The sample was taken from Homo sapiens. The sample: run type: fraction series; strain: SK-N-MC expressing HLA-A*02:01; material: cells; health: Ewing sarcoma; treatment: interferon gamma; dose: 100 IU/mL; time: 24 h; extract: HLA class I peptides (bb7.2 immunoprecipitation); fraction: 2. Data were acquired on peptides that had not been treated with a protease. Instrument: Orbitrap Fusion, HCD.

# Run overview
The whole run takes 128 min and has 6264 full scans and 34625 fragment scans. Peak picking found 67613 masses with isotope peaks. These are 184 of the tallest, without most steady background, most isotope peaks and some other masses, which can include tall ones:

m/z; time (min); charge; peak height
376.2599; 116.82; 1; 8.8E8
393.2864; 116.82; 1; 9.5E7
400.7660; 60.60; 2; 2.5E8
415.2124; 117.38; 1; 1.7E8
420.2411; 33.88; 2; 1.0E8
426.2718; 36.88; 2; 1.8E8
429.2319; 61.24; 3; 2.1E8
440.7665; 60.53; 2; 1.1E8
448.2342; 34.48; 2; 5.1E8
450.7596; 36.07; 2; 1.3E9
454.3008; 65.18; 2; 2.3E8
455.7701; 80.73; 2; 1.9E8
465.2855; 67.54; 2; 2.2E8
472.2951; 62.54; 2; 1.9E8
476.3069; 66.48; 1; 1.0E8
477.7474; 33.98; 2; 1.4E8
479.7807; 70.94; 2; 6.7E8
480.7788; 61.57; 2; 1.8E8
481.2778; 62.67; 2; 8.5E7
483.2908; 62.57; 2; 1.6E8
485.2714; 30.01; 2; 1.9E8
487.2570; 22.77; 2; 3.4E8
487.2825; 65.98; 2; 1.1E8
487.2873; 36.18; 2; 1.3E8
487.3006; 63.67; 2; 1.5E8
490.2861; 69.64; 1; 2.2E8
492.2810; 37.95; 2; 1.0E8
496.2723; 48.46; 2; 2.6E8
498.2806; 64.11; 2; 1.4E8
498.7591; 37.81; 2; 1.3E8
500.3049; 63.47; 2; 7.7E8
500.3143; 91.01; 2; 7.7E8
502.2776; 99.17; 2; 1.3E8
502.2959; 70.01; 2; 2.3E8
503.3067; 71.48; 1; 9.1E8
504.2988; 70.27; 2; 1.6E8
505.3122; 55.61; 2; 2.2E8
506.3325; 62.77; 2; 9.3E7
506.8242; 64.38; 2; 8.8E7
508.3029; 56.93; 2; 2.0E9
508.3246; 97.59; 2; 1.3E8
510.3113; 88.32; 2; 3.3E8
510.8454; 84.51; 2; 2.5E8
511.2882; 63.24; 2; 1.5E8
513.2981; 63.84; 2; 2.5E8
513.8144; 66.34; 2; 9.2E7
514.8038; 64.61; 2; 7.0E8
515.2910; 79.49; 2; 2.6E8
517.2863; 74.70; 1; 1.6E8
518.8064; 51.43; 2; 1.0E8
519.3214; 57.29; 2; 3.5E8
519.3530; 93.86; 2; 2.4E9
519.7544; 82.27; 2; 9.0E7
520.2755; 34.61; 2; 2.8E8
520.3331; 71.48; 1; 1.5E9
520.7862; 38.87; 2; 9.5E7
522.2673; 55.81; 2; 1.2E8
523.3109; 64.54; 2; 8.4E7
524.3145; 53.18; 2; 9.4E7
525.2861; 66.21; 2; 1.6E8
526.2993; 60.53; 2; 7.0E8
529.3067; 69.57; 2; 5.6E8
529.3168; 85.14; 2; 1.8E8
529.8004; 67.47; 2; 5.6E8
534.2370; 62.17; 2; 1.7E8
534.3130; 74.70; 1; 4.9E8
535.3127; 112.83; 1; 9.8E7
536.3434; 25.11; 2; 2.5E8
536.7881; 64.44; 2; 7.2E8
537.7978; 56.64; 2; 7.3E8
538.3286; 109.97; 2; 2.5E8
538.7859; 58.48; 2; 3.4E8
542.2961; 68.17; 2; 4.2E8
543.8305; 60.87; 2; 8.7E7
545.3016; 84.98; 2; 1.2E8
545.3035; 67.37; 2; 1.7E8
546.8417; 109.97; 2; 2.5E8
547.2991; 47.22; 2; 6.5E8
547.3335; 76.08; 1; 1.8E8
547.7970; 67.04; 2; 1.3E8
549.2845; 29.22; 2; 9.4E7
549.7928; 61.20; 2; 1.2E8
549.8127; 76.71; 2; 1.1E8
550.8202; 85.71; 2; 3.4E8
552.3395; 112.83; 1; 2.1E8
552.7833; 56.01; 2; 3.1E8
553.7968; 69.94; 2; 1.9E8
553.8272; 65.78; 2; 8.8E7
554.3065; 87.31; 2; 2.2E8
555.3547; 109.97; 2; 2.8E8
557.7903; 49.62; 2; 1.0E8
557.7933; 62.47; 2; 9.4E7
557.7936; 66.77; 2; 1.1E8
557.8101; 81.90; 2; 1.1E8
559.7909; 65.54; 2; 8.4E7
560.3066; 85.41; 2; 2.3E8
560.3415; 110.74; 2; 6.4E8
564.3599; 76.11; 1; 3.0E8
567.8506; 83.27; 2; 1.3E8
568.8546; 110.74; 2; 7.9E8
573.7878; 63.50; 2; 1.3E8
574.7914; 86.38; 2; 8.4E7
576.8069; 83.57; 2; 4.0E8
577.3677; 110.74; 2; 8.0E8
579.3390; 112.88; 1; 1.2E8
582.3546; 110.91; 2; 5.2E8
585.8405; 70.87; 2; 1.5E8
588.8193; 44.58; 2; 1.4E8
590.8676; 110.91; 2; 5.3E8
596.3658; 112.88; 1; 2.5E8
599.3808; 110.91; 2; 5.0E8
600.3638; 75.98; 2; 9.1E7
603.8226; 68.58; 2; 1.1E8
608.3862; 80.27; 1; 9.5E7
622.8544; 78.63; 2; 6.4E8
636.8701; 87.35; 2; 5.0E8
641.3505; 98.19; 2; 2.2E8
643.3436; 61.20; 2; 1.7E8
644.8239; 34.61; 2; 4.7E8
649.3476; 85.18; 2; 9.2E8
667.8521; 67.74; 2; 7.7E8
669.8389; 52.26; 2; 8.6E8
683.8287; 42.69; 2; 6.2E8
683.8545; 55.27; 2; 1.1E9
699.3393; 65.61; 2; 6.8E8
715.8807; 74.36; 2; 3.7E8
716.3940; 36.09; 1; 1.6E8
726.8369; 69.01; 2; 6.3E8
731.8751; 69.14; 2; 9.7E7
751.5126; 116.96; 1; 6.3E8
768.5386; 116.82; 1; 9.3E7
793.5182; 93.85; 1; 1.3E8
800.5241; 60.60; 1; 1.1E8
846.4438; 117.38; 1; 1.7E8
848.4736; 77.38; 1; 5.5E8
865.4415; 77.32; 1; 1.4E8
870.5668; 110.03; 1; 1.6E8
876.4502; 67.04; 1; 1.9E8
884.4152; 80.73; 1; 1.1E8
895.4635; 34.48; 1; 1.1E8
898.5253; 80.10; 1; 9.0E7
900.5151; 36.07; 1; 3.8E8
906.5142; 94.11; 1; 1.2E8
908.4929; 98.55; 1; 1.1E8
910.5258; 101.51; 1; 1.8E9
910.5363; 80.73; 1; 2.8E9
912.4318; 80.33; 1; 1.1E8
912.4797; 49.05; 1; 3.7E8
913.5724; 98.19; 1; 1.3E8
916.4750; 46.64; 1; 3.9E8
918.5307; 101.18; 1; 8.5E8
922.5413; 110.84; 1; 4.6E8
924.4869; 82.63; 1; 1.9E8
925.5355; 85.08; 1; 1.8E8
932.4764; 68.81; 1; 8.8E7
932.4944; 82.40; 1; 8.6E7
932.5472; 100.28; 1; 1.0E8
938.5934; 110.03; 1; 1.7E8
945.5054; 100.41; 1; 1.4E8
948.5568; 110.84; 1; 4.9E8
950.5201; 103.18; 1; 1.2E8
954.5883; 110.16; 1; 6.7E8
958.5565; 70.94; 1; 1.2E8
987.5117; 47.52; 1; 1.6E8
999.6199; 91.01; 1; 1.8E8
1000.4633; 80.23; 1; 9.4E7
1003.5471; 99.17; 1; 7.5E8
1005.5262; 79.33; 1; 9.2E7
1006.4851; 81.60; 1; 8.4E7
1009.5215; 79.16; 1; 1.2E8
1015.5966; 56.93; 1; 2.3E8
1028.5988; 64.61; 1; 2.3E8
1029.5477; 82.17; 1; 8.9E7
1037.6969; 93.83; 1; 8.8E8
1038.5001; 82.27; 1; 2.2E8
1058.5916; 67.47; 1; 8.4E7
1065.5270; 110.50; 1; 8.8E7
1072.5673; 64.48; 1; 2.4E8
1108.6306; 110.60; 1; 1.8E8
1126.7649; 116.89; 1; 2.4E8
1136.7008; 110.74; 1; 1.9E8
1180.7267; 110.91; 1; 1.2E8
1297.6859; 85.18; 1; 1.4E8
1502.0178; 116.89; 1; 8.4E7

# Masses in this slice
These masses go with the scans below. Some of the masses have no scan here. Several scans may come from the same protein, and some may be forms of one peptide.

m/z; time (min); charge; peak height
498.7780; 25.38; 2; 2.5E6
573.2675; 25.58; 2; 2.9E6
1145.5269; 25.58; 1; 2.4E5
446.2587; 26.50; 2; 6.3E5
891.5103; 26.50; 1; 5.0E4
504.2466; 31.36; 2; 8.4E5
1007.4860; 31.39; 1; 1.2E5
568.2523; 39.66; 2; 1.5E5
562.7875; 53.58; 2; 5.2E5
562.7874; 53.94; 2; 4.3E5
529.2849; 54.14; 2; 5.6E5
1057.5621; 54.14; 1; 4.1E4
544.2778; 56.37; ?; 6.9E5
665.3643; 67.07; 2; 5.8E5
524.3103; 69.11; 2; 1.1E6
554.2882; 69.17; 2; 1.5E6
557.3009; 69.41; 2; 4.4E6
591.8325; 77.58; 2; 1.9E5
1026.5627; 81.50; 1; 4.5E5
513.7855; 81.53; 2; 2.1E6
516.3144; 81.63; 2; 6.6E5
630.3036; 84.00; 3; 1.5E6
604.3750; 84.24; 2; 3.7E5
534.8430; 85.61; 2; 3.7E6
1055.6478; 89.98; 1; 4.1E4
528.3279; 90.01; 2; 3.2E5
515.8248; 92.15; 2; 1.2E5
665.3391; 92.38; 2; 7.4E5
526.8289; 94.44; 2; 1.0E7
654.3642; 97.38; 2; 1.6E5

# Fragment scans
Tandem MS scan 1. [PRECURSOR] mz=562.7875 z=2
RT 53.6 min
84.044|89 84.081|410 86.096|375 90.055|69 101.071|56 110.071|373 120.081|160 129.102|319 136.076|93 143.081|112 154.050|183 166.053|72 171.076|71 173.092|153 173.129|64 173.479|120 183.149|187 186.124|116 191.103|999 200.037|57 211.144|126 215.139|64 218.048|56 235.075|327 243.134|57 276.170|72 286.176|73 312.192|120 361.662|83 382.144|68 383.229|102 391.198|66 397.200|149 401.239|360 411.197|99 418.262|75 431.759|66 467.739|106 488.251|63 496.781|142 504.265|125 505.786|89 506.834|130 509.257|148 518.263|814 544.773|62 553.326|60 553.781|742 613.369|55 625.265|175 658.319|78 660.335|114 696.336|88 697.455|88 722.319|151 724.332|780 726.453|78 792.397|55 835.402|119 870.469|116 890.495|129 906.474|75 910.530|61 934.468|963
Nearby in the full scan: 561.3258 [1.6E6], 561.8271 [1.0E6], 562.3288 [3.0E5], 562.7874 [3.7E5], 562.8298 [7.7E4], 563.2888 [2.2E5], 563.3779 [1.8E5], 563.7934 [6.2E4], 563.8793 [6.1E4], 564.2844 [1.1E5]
Proposed peptide: SM[Oxidation]FKDVPLTA (confidence 99%)
Source protein: Fanconi anemia group I protein (FANCI, Q9NVI1)
Assigned peaks:
- 191.103: y2
- 934.468: b8
- 518.263: b9^2
- 724.332: b6
- 553.781: precursor-H2O^2
- 84.081: imm. K-NH3
- 86.096: imm. L/I
- 401.239: y4
- 235.075: b2
- 183.149: internal PL-CO
- 625.265: b5
- 120.081: imm. F
- 173.092: y2-H2O
- 509.257: b9-H2O^2
- 890.495: y8
- 211.144: internal PL
- 312.192: internal PLT
- 870.469: b8-CH4SO
- 660.335: b6-CH4SO
- 467.739: b8^2
- 383.229: y4-H2O
- 411.197: b7^2
- 696.336: a6
- 906.474: a8
- 286.176: y3-H2O
- 276.170: internal FK
- 171.076: b2-CH4SO
- 90.055: y1
- 382.144: b3
- 391.198: internal FKD
- 215.139: internal LT

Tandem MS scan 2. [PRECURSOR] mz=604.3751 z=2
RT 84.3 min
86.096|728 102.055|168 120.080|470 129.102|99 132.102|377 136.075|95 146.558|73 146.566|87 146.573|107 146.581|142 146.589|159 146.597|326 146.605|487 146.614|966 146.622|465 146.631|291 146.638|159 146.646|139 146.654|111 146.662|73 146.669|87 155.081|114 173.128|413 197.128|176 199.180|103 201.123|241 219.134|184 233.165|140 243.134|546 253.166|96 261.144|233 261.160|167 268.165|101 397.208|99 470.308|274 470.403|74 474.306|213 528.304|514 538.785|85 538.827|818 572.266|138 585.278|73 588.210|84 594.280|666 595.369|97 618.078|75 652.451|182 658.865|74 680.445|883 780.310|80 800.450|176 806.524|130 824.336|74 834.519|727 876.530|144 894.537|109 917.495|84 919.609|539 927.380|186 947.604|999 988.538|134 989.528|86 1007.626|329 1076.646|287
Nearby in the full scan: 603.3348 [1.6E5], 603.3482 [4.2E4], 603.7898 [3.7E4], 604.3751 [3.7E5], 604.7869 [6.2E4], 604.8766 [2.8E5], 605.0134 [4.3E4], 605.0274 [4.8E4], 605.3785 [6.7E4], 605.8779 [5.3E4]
Proposed peptide: TVIRPLPGLEL (confidence 99%)
Source protein: General transcription factor II-I repeat domain-containing protein 2A (GTF2IRD2, Q86UP8) (or a close relative)
Assigned peaks:
- 947.604: b9
- 680.445: b6
- 538.827: b10^2
- 86.096: imm. L/I
- 834.519: b8
- 243.134: y2-H2O
- 919.609: a9
- 528.304: y5
- 173.128: a2
- 132.102: y1
- 1007.626: y9
- 1076.646: b10
- 470.308: b4
- 201.123: b2
- 261.144: y2
- 474.306: b9^2
- 652.451: a6
- 102.055: imm. E
- 876.530: y8-H2O
- 806.524: a8
- 155.081: internal PG
- 894.537: y8
- 268.165: internal LPG
- 397.208: internal PGLE
- 595.369: precursor-H2O^2

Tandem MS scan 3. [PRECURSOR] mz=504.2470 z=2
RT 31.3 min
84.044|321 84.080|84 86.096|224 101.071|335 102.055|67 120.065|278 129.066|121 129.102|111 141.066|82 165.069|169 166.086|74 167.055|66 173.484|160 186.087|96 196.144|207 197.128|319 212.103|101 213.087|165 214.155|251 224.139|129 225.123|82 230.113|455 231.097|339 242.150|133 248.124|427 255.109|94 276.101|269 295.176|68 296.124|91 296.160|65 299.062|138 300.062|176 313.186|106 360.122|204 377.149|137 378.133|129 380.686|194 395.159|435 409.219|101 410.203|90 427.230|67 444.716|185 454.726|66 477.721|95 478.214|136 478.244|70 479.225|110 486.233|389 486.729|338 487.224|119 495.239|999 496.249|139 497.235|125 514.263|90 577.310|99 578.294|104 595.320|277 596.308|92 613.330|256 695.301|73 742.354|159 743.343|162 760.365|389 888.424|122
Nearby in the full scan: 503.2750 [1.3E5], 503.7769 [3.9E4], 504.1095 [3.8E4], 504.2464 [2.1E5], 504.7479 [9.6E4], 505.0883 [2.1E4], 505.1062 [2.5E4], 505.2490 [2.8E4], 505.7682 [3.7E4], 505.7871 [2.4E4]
Proposed peptide: QLANSVM[Oxidation]QT (confidence 99%)
Source protein: Fanconi anemia group I protein (FANCI, Q9NVI1)
Assigned peaks:
- 495.239: precursor-H2O^2
- 230.113: y2-H2O
- 395.159: y3
- 248.124: y2
- 760.365: b7
- 231.097: y2-NH3
- 101.071: a1
- 84.044: imm. Q-NH3
- 120.065: y1
- 595.320: b6-H2O
- 276.101: internal M[Oxidation]Q
- 613.330: b6
- 214.155: a2
- 86.096: imm. L/I
- 743.343: b7-NH3
- 742.354: b7-H2O
- 496.249: b5-H2O
- 377.149: y3-H2O
- 242.150: b2
- 224.139: b2-H2O
- 378.133: y3-NH3
- 497.235: b5-NH3
- 888.424: b8
- 313.186: b3
- 409.219: b4-H2O
- 186.087: internal AN
- 596.308: b6-NH3
- 410.203: b4-NH3
- 514.263: b5
- 225.123: b2-NH3
- 695.301: y6
- 295.176: b3-H2O
- 102.055: y1-H2O
- 427.230: b4
- 296.160: b3-NH3

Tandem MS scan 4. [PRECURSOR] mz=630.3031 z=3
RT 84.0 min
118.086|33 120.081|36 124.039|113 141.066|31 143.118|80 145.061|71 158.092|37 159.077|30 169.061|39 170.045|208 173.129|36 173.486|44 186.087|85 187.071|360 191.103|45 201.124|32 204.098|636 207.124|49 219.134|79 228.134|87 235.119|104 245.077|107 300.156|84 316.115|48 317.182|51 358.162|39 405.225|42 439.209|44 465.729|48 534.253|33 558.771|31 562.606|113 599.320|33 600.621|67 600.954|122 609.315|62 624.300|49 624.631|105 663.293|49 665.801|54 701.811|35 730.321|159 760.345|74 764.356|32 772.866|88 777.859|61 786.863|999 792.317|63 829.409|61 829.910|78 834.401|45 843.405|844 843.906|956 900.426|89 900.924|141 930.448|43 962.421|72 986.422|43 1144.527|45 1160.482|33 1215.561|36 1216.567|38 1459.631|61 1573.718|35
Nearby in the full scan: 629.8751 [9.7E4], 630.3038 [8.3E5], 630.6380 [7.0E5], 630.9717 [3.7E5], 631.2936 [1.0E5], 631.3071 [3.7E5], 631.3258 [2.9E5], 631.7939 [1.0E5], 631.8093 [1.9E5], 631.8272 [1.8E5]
Proposed peptide: not identified

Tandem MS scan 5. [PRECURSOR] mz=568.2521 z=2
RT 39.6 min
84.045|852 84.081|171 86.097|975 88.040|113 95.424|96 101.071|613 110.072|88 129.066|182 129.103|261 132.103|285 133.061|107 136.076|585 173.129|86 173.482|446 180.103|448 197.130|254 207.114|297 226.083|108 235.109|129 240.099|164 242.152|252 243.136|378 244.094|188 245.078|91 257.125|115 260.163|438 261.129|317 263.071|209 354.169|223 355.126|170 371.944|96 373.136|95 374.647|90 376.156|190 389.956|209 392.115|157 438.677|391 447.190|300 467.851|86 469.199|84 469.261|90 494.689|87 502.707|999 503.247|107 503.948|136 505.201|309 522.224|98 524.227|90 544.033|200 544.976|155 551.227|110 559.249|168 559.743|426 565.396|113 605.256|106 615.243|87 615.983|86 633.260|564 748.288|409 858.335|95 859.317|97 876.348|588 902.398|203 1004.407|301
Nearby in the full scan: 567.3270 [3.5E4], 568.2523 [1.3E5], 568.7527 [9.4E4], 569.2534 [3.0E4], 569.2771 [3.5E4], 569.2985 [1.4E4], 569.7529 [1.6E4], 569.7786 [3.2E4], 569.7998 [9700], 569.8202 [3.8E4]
Proposed peptide: IM[Oxidation]DEQDQQL (confidence 99%)
Source protein: Syntaxin-10 (STX10, O60499)
Assigned peaks:
- 86.097: imm. L/I
- 84.045: imm. E-H2O
- 101.071: imm. Q
- 876.348: b7
- 633.260: b5
- 260.163: y2
- 559.743: precursor-NH3^2
- 748.288: b6
- 243.136: y2-NH3
- 261.129: b2
- 505.201: b4
- 1004.407: b8
- 132.103: y1
- 197.130: b2-CH4SO
- 242.152: y2-H2O
- 376.156: b3
- 355.126: internal DEQ-H2O
- 559.249: precursor-H2O^2
- 392.115: internal M[Oxidation]DE
- 88.040: imm. D
- 503.247: y4
- 859.317: b7-NH3
- 858.335: b7-H2O
- 373.136: internal DEQ

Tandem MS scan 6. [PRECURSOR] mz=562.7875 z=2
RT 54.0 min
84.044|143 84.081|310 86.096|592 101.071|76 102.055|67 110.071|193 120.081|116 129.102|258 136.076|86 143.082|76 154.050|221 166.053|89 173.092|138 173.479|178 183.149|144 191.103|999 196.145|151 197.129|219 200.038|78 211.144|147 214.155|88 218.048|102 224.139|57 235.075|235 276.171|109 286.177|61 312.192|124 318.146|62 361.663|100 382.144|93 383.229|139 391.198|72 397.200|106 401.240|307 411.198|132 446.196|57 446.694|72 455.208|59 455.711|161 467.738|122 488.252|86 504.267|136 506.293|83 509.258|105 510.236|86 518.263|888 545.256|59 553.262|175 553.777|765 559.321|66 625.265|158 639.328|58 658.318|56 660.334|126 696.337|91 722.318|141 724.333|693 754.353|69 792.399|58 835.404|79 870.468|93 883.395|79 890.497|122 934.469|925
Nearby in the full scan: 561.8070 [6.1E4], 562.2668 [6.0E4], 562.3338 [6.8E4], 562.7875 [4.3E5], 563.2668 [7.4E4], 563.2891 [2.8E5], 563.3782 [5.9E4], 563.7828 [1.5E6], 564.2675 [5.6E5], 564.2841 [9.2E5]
The same precursor as scan 1 and at about the same time. The peaks in common include scan 1's b6, b7^2, b8, b8^2, b9^2, y2, y4 and y8.
Proposed peptide: SM[Oxidation]FKDVPLTA (confidence 99%)
Source protein: Fanconi anemia group I protein (FANCI, Q9NVI1)
Assigned peaks:
- 191.103: y2
- 934.469: b8
- 518.263: b9^2
- 553.777: precursor-H2O^2
- 724.333: b6
- 86.096: imm. L/I
- 84.081: imm. K-NH3
- 401.240: y4
- 235.075: b2
- 197.129: internal VP
- 625.265: b5
- 211.144: internal PL
- 183.149: internal PL-CO
- 383.229: y4-H2O
- 173.092: y2-H2O
- 411.198: b7^2
- 660.334: b6-CH4SO
- 312.192: internal PLT
- 890.497: y8
- 467.738: b8^2
- 120.081: imm. F
- 276.171: internal FK
- 509.258: b9-H2O^2
- 382.144: b3
- 870.468: b8-CH4SO
- 696.337: a6
- 510.236: b4
- 391.198: internal FKD
- 318.146: b3-CH4SO
- 286.177: y3-H2O

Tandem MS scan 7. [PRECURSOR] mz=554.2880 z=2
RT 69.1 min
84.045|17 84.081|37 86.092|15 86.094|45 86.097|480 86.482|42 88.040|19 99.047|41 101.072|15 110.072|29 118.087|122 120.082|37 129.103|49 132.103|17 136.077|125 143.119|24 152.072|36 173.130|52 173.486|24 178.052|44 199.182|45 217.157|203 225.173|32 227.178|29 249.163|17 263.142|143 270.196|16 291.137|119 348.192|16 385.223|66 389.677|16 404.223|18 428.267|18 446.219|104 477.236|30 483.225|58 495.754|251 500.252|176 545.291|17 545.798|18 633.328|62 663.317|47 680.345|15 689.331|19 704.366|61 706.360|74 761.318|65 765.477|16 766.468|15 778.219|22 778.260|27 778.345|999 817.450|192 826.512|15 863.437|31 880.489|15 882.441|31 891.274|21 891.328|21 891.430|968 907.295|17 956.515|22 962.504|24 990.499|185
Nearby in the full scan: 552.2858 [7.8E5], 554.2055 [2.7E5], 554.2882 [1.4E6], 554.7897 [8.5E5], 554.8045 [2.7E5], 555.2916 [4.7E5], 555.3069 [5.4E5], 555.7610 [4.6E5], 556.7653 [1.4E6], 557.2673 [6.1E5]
Proposed peptide: RIDDYDIVV (confidence 99%)
Source protein: CMP-N-acetylneuraminate-beta-1,4-galactoside alpha-2,3-sialyltransferase (ST3GAL3, Q11203)
Assigned peaks:
- 778.345: b6
- 891.430: b7
- 86.097: imm. L/I
- 495.754: b8^2
- 217.157: y2
- 990.499: b8
- 500.252: b4
- 136.077: imm. Y
- 118.087: y1
- 446.219: b7^2
- 385.223: b3
- 761.318: b6-NH3
- 483.225: b4-NH3
- 663.317: b5
- 863.437: a7
- 962.504: a8
- 88.040: imm. D
- 545.798: precursor-H2O^2+i
- 545.291: precursor-H2O^2
- 270.196: b2
- 389.677: b6^2

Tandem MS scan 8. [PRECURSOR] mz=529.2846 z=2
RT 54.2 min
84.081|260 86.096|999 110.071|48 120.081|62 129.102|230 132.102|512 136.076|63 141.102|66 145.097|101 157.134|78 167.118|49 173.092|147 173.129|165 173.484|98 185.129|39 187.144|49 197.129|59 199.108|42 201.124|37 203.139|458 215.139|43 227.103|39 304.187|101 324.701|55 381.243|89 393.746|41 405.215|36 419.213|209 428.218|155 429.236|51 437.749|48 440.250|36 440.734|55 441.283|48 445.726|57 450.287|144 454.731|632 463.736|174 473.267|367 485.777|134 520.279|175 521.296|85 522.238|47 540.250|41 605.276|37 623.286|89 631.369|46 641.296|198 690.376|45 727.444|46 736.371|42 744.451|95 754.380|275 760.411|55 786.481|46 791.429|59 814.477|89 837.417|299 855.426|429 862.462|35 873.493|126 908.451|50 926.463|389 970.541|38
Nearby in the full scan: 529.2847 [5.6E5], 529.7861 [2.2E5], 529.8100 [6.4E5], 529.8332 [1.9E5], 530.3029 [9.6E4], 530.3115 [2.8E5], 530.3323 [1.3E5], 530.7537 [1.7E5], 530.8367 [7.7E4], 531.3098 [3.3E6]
Proposed peptide: KM[Oxidation]YTTLTAL (confidence 99%)
Source protein: Fanconi anemia group I protein (FANCI, Q9NVI1)
Assigned peaks:
- 86.096: imm. L/I
- 454.731: b8-H2O^2
- 132.102: y1
- 203.139: y2
- 855.426: b7
- 926.463: b8
- 837.417: b7-H2O
- 754.380: b6
- 84.081: imm. K-NH3
- 419.213: b7-H2O^2
- 641.296: b5
- 520.279: precursor-H2O^2
- 463.736: b8^2
- 428.218: b7^2
- 173.092: internal TA
- 304.187: y3
- 145.097: internal TA-CO
- 623.286: b5-H2O
- 136.076: imm. Y
- 791.429: b7-CH4SO
- 197.129: internal TL-H2O
- 908.451: b8-H2O
- 187.144: internal TL-CO
- 522.238: b4-H2O
- 215.139: internal TL
- 736.371: b6-H2O
- 540.250: b4
- 185.129: y2-H2O
- 862.462: b8-CH4SO

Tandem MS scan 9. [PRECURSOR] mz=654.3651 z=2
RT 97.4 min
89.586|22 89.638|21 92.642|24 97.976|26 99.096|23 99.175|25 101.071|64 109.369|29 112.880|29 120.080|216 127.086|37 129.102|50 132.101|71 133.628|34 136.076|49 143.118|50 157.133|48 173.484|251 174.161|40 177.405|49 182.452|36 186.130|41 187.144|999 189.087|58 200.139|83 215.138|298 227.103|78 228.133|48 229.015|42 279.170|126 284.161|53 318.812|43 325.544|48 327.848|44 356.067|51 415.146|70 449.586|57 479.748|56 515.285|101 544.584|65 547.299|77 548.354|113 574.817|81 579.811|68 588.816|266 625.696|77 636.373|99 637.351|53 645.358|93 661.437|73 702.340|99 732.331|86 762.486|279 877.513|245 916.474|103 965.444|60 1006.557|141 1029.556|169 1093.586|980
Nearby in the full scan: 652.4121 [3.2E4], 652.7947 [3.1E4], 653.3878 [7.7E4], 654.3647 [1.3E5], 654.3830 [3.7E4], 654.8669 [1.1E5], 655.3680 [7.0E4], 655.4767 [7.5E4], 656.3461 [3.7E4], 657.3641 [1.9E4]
Proposed peptide: TLSEDTIRLFL (confidence 99%)
Source protein: Serine/threonine-protein kinase ULK1 (ULK1, O75385)
Assigned peaks:
- 187.144: a2
- 1093.586: y9
- 215.138: b2
- 762.486: y6
- 588.816: b10^2
- 877.513: y7
- 120.080: imm. F
- 1029.556: b9
- 1006.557: y8
- 279.170: y2
- 548.354: y4
- 916.474: b8
- 515.285: b9^2
- 645.358: precursor-H2O^2
- 547.299: y9^2
- 661.437: y5
- 132.101: y1
- 579.811: b10-H2O^2
- 284.161: b3-H2O

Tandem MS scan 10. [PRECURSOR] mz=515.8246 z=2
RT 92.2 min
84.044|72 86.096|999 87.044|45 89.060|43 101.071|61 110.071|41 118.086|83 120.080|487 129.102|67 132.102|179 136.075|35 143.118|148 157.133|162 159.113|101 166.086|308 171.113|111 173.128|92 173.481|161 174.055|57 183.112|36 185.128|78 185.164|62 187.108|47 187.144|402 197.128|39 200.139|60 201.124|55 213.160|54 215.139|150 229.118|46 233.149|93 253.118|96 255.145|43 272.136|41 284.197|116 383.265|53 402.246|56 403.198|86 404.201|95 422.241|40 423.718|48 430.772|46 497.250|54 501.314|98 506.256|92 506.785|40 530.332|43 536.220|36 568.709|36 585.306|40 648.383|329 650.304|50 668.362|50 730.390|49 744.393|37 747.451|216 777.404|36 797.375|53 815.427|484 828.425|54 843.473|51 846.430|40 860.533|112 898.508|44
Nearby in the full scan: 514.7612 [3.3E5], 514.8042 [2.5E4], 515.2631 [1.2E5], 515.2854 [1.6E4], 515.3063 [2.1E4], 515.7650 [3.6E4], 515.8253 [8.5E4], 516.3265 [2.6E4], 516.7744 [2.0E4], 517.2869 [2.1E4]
Proposed peptide: GLLVFVRNL (confidence 99%)
Source protein: CMP-N-acetylneuraminate-beta-1,4-galactoside alpha-2,3-sialyltransferase (ST3GAL3, Q11203)
Assigned peaks:
- 86.096: imm. L/I
- 120.080: imm. F
- 648.383: y5
- 747.451: y6
- 132.102: y1
- 143.118: a2
- 284.197: b3
- 860.533: y7
- 171.113: b2
- 501.314: y4
- 185.164: internal LV-CO
- 402.246: y3
- 213.160: internal LV
- 383.265: b4
- 430.772: y7^2
- 229.118: y2-NH3
- 530.332: b5

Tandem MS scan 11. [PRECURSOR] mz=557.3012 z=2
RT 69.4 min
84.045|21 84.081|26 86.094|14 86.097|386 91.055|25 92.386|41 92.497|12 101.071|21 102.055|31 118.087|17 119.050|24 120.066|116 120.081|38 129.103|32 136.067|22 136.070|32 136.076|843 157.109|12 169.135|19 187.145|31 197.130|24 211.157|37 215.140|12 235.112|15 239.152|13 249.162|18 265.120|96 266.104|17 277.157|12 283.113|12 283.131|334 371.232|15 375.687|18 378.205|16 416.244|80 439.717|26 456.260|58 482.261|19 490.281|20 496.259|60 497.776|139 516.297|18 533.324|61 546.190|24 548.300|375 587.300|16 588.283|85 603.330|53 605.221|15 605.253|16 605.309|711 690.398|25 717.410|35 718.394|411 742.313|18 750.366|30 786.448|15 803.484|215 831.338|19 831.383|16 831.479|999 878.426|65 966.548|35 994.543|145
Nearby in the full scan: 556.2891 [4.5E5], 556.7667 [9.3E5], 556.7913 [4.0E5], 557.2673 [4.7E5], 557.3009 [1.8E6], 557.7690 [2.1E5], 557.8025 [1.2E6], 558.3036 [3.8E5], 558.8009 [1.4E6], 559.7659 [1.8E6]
Proposed peptide: RVFSDIIYT (confidence 99%)
Source protein: THO complex subunit 2 (THOC2, Q8NI27)
Assigned peaks:
- 831.479: b7
- 136.076: imm. Y
- 605.309: b5
- 718.394: b6
- 86.097: imm. L/I
- 548.300: precursor-H2O^2
- 283.131: y2
- 803.484: a7
- 994.543: b8
- 497.776: b8^2
- 120.066: y1
- 265.120: y2-H2O
- 588.283: b5-NH3
- 416.244: b7^2
- 120.081: imm. F
- 966.548: a8
- 102.055: y1-H2O
- 690.398: a6
- 490.281: b4
- 249.162: internal IY-CO
- 378.205: y3-H2O
- 587.300: b5-H2O
- 239.152: b2-NH3
- 277.157: internal IY
Another precursor seems to contribute: RLADFM[Oxidation]QLC (2+), giving y2 235.112, b4 456.260, b5 603.330, b6 750.366, b7 878.426

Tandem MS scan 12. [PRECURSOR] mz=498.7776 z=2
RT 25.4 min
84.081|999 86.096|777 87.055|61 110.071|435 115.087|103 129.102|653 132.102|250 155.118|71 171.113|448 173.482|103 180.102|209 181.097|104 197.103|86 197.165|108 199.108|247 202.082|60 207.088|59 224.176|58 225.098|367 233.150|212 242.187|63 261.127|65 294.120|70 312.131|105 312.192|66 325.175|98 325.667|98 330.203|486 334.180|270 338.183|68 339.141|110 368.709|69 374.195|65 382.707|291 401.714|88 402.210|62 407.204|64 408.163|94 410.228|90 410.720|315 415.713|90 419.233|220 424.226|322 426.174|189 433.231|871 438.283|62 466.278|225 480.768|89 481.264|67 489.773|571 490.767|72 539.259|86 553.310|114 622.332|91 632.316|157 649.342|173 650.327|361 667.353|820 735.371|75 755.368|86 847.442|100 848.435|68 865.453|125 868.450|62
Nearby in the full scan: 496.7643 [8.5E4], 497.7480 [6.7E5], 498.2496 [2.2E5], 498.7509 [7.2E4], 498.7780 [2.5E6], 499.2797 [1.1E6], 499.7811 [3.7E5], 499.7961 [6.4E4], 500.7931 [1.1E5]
Proposed peptide: KLSHSNPTI (confidence 99%)
Source protein: THO complex subunit 2 (THOC2, Q8NI27)
Assigned peaks:
- 84.081: imm. K-NH3
- 433.231: b8^2
- 667.353: b6
- 86.096: imm. L/I
- 489.773: precursor-H2O^2
- 330.203: y3
- 171.113: internal PT-CO
- 110.071: imm. H
- 225.098: internal SH
- 650.327: b6-NH3
- 424.226: b8-H2O^2
- 382.707: b7^2
- 334.180: b6^2
- 132.102: y1
- 199.108: internal PT
- 466.278: b4
- 233.150: y2
- 426.174: internal SHSN
- 649.342: b6-H2O
- 865.453: b8
- 553.310: b5
- 339.141: internal HSN
- 312.131: internal SHS
- 181.097: internal PT-H2O
- 847.442: b8-H2O
- 325.175: b6-H2O^2
- 325.667: b6-NH3^2
- 755.368: y7
- 197.103: internal SH-CO
- 294.120: internal SHS-H2O
- 338.183: internal LSH
- 848.435: b8-NH3
- 312.192: b3-NH3
- 374.195: b7-NH3^2
- 242.187: b2
- 438.283: a4
- 868.450: y8
- 87.055: imm. N
- 202.082: internal SN
- 207.088: internal SH-H2O
- 224.176: b2-H2O

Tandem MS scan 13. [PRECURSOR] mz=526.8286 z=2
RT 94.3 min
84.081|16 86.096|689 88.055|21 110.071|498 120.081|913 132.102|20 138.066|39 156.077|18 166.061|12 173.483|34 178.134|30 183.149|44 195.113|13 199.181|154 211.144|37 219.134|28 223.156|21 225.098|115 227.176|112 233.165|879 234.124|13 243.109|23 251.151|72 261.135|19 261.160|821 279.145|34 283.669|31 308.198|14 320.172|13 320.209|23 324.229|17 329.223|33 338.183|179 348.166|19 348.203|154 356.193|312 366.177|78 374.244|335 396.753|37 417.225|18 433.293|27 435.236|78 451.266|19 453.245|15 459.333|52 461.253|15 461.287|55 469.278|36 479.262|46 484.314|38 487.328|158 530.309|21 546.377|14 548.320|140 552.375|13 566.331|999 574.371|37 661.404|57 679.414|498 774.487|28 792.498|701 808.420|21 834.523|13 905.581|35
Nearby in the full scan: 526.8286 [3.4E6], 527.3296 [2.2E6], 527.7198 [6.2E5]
Proposed peptide: FLIIPLHSL (confidence 99%)
Source protein: ATP-dependent DNA/RNA helicase DHX36 (DHX36, Q9H2U1)
Assigned peaks:
- 566.331: y5
- 120.081: imm. F
- 233.165: a2
- 261.160: b2
- 792.498: y7
- 86.096: imm. L/I
- 679.414: y6
- 110.071: imm. H
- 374.244: b3
- 356.193: y3
- 338.183: y3-H2O
- 487.328: b4
- 199.181: internal LI-CO
- 348.203: internal PLH
- 548.320: y5-H2O
- 225.098: internal HS
- 227.176: internal LI
- 435.236: internal PLHS
- 251.151: internal LH
- 661.404: y6-H2O
- 461.287: internal IPLH
- 459.333: a4
- 183.149: internal IP-CO
- 211.144: internal IP
- 396.753: y7^2
- 469.278: y4
- 905.581: y8
- 283.669: y5^2
- 219.134: y2
- 774.487: y7-H2O
- 223.156: internal LH-CO
- 132.102: y1
- 451.266: y4-H2O
- 324.229: internal IIP
- 834.523: b7

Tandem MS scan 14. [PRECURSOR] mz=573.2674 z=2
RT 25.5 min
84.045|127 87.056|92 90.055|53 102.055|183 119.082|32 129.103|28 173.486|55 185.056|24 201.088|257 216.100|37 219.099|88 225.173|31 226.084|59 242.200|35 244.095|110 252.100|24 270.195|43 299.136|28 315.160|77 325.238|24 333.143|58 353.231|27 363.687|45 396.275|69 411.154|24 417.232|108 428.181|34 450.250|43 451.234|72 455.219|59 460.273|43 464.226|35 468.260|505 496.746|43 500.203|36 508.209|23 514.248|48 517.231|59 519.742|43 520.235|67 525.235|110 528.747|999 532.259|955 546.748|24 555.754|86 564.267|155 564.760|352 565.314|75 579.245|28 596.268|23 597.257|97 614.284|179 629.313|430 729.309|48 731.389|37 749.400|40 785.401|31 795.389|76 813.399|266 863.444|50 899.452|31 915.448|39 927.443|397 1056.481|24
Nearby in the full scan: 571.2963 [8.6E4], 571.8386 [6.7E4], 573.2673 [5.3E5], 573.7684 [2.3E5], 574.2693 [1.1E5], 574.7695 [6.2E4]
Proposed peptide: RLM[Oxidation]DPPSNEA (confidence 99%)
Source protein: ATP-dependent DNA/RNA helicase DHX36 (DHX36, Q9H2U1)
Assigned peaks:
- 528.747: b9^2
- 532.259: b4
- 468.260: b4-CH4SO
- 629.313: b5
- 927.443: b8
- 564.760: precursor-NH3^2
- 813.399: b7
- 201.088: y2-H2O
- 102.055: imm. E
- 614.284: y6
- 564.267: precursor-H2O^2
- 84.045: imm. E-H2O
- 244.095: internal NE
- 525.235: internal PPSNE
- 417.232: b3
- 597.257: y6-NH3
- 87.056: imm. N
- 219.099: y2
- 315.160: b5^2
- 795.389: b7-H2O
- 565.314: b5-CH4SO
- 520.235: b9-NH3^2
- 226.084: internal NE-H2O
- 517.231: y5
- 455.219: b8-H2O^2
- 333.143: y3
- 90.055: y1
- 863.444: b8-CH4SO
- 514.248: b4-H2O
- 729.309: y7
- 363.687: b6^2
- 270.195: b2
- 519.742: b9-H2O^2
- 749.400: b7-CH4SO
- 216.100: internal NE-CO
- 500.203: y5-NH3
- 464.226: b8^2
- 242.200: a2
- 428.181: internal PSNE
- 785.401: a7
- 899.452: a8
- 299.136: internal PSN
- 353.231: b3-CH4SO
- 1056.481: b9
- 596.268: y6-H2O

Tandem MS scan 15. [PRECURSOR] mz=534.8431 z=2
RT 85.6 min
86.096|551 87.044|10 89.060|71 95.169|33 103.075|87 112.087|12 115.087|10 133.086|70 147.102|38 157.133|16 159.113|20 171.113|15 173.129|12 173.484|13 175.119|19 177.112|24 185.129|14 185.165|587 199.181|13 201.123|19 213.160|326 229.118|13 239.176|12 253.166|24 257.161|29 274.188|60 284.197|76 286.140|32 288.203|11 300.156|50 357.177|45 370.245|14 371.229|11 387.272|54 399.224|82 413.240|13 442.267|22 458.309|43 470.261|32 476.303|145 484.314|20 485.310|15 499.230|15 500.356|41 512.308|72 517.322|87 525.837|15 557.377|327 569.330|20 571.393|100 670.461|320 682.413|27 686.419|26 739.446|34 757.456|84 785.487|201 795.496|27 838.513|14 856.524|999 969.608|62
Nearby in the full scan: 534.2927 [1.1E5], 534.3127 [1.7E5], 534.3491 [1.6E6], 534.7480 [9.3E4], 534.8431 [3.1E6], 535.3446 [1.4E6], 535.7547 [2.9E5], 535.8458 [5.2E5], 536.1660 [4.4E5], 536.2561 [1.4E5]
Proposed peptide: VIADLGLIRV (confidence 99%)
Source protein: Intermembrane lipid transfer protein VPS13C (VPS13C, Q709C8)
Assigned peaks:
- 856.524: y8
- 185.165: a2
- 86.096: imm. L/I
- 557.377: y5
- 213.160: b2
- 670.461: y6
- 785.487: y7
- 476.303: b9^2
- 399.224: b4
- 284.197: b3
- 512.308: b5
- 969.608: y9
- 274.188: y2
- 387.272: y3
- 300.156: internal IAD
- 357.177: internal ADLG
- 500.356: y4
- 286.140: internal DLG
- 257.161: y2-NH3
- 682.413: b7
- 795.496: b8
- 484.314: a5
- 569.330: b6
- 201.123: internal DL-CO
- 157.133: internal IA-CO
- 171.113: internal LG
- 525.837: precursor-H2O^2
- 485.310: y9^2
- 370.245: y3-NH3
- 838.513: y8-H2O
- 185.129: internal IA
- 413.240: internal IADL
- 229.118: internal DL
- 112.087: imm. R-NH3
- 371.229: a4

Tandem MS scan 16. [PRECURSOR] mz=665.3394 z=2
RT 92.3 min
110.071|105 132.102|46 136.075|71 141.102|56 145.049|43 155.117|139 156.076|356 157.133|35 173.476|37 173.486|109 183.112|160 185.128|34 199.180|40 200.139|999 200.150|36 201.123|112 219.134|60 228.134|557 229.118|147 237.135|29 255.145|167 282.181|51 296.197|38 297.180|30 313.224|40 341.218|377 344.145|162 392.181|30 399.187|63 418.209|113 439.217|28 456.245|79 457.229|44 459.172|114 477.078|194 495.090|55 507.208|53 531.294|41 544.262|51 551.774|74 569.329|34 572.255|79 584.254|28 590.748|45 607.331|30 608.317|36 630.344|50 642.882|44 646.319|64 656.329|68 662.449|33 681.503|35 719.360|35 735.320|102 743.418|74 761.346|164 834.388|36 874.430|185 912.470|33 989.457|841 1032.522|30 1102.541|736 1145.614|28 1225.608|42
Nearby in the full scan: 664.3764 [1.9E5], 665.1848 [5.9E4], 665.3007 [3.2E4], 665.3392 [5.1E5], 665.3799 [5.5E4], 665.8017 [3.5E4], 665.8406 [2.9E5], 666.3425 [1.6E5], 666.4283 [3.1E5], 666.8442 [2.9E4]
Proposed peptide: NLIDLDDLYVH (confidence 99%)
Source protein: THO complex subunit 2 (THOC2, Q8NI27)
Assigned peaks:
- 200.139: a2
- 989.457: y8
- 1102.541: y9
- 228.134: b2
- 341.218: b3
- 156.076: y1
- 874.430: y7
- 255.145: y2
- 761.346: y6
- 344.145: internal DLD
- 229.118: internal ID
- 459.172: internal DLDD
- 418.209: y3
- 201.123: internal ID-CO
- 110.071: imm. H
- 456.245: b4
- 551.774: y9^2
- 136.075: imm. Y
- 656.329: precursor-H2O^2
- 646.319: y5
- 507.208: internal DDLY
- 457.229: internal IDLD
- 531.294: y4
- 313.224: a3
- 608.317: y10^2
- 569.329: b5
- 912.470: b8
- 392.181: internal DLY
- 237.135: y2-H2O
- 439.217: b4-NH3

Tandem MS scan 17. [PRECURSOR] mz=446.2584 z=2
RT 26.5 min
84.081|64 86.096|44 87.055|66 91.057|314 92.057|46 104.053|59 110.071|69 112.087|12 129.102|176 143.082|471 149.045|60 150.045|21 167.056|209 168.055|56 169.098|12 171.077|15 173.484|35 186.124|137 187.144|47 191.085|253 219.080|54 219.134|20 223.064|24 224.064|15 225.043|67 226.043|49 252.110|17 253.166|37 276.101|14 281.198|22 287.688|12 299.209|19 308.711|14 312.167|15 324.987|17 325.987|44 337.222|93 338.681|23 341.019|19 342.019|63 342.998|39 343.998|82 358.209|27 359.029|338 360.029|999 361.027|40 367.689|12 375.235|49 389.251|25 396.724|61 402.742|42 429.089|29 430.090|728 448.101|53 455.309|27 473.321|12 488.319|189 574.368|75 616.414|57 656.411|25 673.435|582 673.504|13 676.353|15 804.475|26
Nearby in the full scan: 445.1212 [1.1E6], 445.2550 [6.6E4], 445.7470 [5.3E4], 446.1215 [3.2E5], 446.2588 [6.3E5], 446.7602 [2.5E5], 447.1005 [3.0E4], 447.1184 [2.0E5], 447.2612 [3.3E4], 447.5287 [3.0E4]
Proposed peptide: SMGKIRTV (confidence 99%)
Source protein: WD repeat-containing protein 76 (WDR76, Q9H967)
Assigned peaks:
- 673.435: y6
- 191.085: a2
- 488.319: y4
- 337.222: y6^2
- 84.081: imm. K-NH3
- 104.053: imm. M
- 616.414: y5
- 219.080: b2
- 375.235: y3
- 86.096: imm. L/I
- 402.742: y7^2
- 358.209: y3-NH3
- 455.309: internal GKIR
- 804.475: y7
- 656.411: y6-NH3
- 219.134: y2
- 299.209: internal GKI
- 308.711: y5^2
- 276.101: b3
- 112.087: imm. R-NH3

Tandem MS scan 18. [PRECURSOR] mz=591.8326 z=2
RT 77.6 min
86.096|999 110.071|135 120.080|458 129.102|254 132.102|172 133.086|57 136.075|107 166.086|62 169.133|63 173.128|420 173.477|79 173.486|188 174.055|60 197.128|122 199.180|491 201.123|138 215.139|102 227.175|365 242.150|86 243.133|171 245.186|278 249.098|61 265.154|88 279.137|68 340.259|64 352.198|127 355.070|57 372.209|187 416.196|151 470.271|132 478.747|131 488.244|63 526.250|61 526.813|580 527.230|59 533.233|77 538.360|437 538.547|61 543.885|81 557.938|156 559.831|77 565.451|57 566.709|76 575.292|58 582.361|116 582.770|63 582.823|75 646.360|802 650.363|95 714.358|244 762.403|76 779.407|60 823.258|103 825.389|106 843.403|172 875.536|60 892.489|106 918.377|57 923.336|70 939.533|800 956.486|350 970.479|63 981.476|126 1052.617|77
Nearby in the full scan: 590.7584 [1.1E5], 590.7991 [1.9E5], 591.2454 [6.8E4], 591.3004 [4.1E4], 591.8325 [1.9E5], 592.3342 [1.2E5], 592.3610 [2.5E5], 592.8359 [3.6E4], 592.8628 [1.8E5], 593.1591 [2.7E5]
Proposed peptide: LLLEGLQHM[Oxidation]L (confidence 99%)
Source protein: Serine/threonine-protein kinase ULK1 (ULK1, O75385)
Assigned peaks:
- 86.096: imm. L/I
- 199.180: a2
- 227.175: b2
- 956.486: y8
- 714.358: y6
- 843.403: y7
- 132.102: y1
- 416.196: y3
- 110.071: imm. H
- 478.747: y8^2
- 352.198: y3-CH4SO
- 825.389: y7-H2O
- 892.489: y8-CH4SO
- 215.139: y2-CH4SO
- 650.363: y6-CH4SO
- 559.831: precursor-CH4SO^2
- 582.823: precursor-H2O^2
- 279.137: y2
- 340.259: b3
- 779.407: y7-CH4SO
- 527.230: y4-NH3

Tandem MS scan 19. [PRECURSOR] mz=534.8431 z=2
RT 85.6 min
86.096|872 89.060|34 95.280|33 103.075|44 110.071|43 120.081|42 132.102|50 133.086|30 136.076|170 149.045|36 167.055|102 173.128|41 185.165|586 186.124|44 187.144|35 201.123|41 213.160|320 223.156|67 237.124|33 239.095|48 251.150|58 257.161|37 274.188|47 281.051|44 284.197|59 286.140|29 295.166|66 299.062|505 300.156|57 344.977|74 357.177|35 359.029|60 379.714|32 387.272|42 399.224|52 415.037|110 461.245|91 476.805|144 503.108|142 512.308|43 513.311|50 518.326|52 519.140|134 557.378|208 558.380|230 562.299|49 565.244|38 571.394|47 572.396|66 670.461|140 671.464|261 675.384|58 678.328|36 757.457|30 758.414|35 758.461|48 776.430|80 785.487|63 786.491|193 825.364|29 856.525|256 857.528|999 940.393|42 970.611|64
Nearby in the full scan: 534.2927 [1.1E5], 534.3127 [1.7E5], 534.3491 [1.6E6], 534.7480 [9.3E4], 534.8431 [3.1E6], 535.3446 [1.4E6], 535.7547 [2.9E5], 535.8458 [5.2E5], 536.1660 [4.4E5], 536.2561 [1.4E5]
Same precursor as scan 15 and at about the same time. The peaks in common include scan 15's b4, b5, y2, y3, y5, y6, y7 and y8.
Proposed peptide: VIADLGLIRV (confidence 99%)
Source protein: Intermembrane lipid transfer protein VPS13C (VPS13C, Q709C8)
Assigned peaks:
- 86.096: imm. L/I
- 185.165: a2
- 213.160: b2
- 856.525: y8
- 557.378: y5
- 670.461: y6
- 785.487: y7
- 284.197: b3
- 300.156: internal IAD
- 399.224: b4
- 274.188: y2
- 512.308: b5
- 387.272: y3
- 257.161: y2-NH3
- 357.177: internal ADLG
- 286.140: internal DLG

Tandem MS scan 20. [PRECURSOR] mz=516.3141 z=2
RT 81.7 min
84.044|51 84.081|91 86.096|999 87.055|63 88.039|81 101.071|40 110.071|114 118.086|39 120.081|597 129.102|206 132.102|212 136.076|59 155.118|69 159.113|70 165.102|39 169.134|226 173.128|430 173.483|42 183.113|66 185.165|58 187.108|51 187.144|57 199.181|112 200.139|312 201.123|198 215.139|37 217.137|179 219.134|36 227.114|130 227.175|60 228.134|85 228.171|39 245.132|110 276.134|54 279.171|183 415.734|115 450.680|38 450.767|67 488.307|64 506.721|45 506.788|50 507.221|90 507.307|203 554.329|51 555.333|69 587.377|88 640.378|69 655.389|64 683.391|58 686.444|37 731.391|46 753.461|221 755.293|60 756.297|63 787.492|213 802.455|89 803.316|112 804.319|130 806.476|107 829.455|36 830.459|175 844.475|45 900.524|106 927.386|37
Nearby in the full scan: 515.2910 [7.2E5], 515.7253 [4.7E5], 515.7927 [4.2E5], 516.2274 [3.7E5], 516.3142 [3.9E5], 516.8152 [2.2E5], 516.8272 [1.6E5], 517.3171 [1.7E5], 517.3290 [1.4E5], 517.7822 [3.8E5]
Proposed peptide: LMTVVKDLL (confidence 98%)
Source protein: ATP-dependent DNA/RNA helicase DHX36 (DHX36, Q9H2U1)
Assigned peaks:
- 86.096: imm. L/I
- 787.492: y7
- 132.102: y1
- 507.307: precursor-H2O^2
- 217.137: a2
- 245.132: b2
- 900.524: b8
- 84.081: imm. K-NH3
- 587.377: y5
- 88.039: imm. D
- 450.767: b8^2
- 655.389: b6-NH3
- 488.307: y4
- 227.175: y2-H2O
- 686.444: y6

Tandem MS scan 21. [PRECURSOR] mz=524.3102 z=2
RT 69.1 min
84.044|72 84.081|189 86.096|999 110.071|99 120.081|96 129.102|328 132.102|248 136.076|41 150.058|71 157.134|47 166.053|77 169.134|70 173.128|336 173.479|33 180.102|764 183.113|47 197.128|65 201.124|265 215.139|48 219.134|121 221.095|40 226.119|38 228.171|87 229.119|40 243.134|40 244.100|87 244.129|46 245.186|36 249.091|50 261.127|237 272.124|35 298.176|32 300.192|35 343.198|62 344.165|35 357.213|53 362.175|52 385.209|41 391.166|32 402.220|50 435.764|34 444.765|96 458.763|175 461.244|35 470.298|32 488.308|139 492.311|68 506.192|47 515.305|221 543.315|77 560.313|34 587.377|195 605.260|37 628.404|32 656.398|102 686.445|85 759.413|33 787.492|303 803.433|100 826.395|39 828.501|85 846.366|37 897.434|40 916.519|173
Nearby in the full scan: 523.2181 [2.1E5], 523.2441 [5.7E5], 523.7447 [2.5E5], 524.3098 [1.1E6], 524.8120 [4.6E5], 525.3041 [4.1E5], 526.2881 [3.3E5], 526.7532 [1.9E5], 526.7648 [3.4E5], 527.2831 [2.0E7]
Compared with scan 20, this peptide measures about 15.99 Da heavier. Recurring here: scan 20's y1, y4, y5, y6 and y7. Shifted by that mass, divided by the ion's charge: scan 20's b2 to 261.127, b8 to 916.519, b8^2 to 458.763.
Proposed peptide: LM[Oxidation]TVVKDLL (confidence 99%)
Source protein: ATP-dependent DNA/RNA helicase DHX36 (DHX36, Q9H2U1)
Assigned peaks:
- 86.096: imm. L/I
- 173.128: internal TV-CO
- 787.492: y7
- 201.124: internal TV
- 132.102: y1
- 261.127: b2
- 515.305: precursor-H2O^2
- 587.377: y5
- 84.081: imm. K-NH3
- 458.763: b8^2
- 916.519: b8
- 488.308: y4
- 803.433: b7
- 228.171: internal VK
- 686.445: y6
- 492.311: precursor-CH4SO^2
- 197.128: b2-CH4SO
- 343.198: internal VKD
- 357.213: internal KDL
- 362.175: b3
- 249.091: internal M[Oxidation]T
- 402.220: b7^2
- 183.113: internal TV-H2O
- 244.129: internal KD
- 221.095: internal M[Oxidation]T-CO
- 229.119: internal DL
- 245.186: y2
- 344.165: b3-H2O
- 461.244: b4
- 300.192: internal TVV
- 560.313: b5
- 298.176: b3-CH4SO
- 470.298: y4-H2O

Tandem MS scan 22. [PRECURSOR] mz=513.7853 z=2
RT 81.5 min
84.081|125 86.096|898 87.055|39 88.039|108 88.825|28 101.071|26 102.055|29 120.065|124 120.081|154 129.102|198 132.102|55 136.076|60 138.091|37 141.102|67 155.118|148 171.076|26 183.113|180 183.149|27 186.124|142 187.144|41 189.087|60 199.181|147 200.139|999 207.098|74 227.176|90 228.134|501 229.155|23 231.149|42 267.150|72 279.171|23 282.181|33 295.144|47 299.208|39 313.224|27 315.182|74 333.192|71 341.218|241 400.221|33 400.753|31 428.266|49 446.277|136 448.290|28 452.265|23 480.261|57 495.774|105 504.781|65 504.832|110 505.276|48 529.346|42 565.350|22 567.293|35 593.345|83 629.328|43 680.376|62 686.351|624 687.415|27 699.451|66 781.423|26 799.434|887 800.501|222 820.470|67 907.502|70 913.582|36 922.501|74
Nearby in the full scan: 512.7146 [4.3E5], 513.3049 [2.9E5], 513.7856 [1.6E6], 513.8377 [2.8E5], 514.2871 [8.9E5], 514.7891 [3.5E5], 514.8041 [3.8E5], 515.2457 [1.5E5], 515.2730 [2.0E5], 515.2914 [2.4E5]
Proposed peptide: NLIGKFFST (confidence 99%)
Source protein: Platelet-activating factor acetylhydrolase 2, cytoplasmic (PAFAH2, Q99487)
Assigned peaks:
- 200.139: a2
- 86.096: imm. L/I
- 799.434: y7
- 686.351: y6
- 228.134: b2
- 341.218: b3
- 120.081: imm. F
- 199.181: internal LI-CO
- 186.124: internal GK
- 446.277: internal IGKF
- 84.081: imm. K-NH3
- 120.065: y1
- 227.176: internal LI
- 207.098: y2
- 267.150: internal FF-CO
- 333.192: internal GKF
- 907.502: b8
- 820.470: b7
- 504.781: precursor-H2O^2
- 189.087: y2-H2O
- 480.261: internal GKFF
- 505.276: precursor-NH3^2
- 295.144: internal FF
- 629.328: y5
- 87.055: a1
- 299.208: internal IGK
- 400.221: y7^2
- 102.055: y1-H2O
- 313.224: a3
- 781.423: y7-H2O

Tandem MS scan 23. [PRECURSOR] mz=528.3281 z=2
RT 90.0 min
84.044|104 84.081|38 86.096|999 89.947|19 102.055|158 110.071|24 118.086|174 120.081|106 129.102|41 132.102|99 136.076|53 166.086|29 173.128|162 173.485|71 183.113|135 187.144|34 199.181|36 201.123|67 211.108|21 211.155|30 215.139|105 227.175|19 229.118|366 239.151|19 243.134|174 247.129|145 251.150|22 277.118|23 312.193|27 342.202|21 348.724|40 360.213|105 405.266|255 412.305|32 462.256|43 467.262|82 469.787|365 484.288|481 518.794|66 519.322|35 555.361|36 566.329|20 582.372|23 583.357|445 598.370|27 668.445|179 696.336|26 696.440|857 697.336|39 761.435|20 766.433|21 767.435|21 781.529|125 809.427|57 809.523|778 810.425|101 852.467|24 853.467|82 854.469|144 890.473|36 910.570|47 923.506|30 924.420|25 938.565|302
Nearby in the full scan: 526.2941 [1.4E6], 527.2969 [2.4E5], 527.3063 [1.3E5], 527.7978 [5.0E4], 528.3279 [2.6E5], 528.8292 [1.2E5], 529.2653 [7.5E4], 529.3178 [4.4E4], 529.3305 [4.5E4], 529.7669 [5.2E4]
Proposed peptide: RVLDVILEV (confidence 99%)
Source protein: THO complex subunit 2 (THOC2, Q8NI27)
Assigned peaks:
- 86.096: imm. L/I
- 696.440: b6
- 809.523: b7
- 484.288: b4
- 583.357: b5
- 229.118: y2-H2O
- 469.787: b8^2
- 938.565: b8
- 405.266: b7^2
- 668.445: a6
- 118.086: y1
- 243.134: internal LE
- 102.055: imm. E
- 247.129: y2
- 781.529: a7
- 360.213: y3
- 215.139: internal LE-CO
- 84.044: imm. E-H2O
- 467.262: b4-NH3
- 910.570: a8
- 348.724: b6^2
- 555.361: a5
- 199.181: internal IL-CO
- 519.322: precursor-H2O^2
- 342.202: y3-H2O
- 566.329: b5-NH3
- 227.175: internal IL
- 239.151: b2-NH3

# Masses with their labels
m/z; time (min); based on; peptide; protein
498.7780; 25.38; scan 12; KLSHSNPTI; THOC2
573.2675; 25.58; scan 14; RLM[Oxidation]DPPSNEA; DHX36
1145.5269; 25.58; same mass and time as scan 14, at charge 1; RLM[Oxidation]DPPSNEA; DHX36
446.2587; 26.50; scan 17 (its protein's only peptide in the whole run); SMGKIRTV; WDR76 (rests on one peptide)
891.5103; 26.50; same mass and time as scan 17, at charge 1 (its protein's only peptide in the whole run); SMGKIRTV; WDR76 (rests on one peptide)
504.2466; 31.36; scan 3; QLANSVM[Oxidation]QT; FANCI
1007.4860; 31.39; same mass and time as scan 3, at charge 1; QLANSVM[Oxidation]QT; FANCI
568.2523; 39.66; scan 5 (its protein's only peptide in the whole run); IM[Oxidation]DEQDQQL; STX10 (rests on one peptide)
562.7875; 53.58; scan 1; SM[Oxidation]FKDVPLTA; FANCI
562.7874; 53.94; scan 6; SM[Oxidation]FKDVPLTA; FANCI
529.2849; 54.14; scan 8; KM[Oxidation]YTTLTAL; FANCI
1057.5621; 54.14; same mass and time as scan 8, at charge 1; KM[Oxidation]YTTLTAL; FANCI
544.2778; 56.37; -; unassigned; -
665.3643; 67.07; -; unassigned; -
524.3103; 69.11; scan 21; LM[Oxidation]TVVKDLL; DHX36
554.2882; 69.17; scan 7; RIDDYDIVV; ST3GAL3
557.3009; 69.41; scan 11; RVFSDIIYT; THOC2
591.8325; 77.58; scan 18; LLLEGLQHM[Oxidation]L; ULK1
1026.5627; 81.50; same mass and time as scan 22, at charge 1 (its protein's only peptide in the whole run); NLIGKFFST; PAFAH2 (rests on one peptide)
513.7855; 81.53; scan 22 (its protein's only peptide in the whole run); NLIGKFFST; PAFAH2 (rests on one peptide)
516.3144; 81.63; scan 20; LMTVVKDLL; DHX36
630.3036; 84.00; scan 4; unassigned; -
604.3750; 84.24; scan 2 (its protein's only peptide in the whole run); TVIRPLPGLEL; GTF2IRD2 (or a close relative) (rests on one peptide)
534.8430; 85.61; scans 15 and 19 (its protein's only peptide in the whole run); VIADLGLIRV; VPS13C (rests on one peptide)
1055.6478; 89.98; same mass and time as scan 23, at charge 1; RVLDVILEV; THOC2
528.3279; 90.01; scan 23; RVLDVILEV; THOC2
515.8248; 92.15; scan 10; GLLVFVRNL; ST3GAL3
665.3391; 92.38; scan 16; NLIDLDDLYVH; THOC2
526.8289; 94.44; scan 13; FLIIPLHSL; DHX36
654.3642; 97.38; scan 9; TLSEDTIRLFL; ULK1

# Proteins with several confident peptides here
- Scans 1, 3, 6 and 8: 3 peptides of Fanconi anemia group I protein (FANCI, Q9NVI1). These scans cover residues 179-188, 618-626 and 1168-1176 of its 1328 residues.
- Scans 7 and 10: 2 peptides of CMP-N-acetylneuraminate-beta-1,4-galactoside alpha-2,3-sialyltransferase (ST3GAL3, Q11203). These scans cover residues 2-10 and 177-185 of its 375 residues.
- Scans 9 and 18: 2 peptides of Serine/threonine-protein kinase ULK1 (ULK1, O75385). These scans cover residues 109-119 and 1012-1021 of its 1050 residues.
- Scans 11, 12, 16 and 23: 4 peptides of THO complex subunit 2 (THOC2, Q8NI27). These scans cover residues 209-217, 277-287, 570-578 and 1019-1027 of its 1593 residues.
- Scans 13, 14, 20 and 21: 3 peptides of ATP-dependent DNA/RNA helicase DHX36 (DHX36, Q9H2U1). These scans cover residues 346-354, 519-527 and 657-666 of its 1008 residues.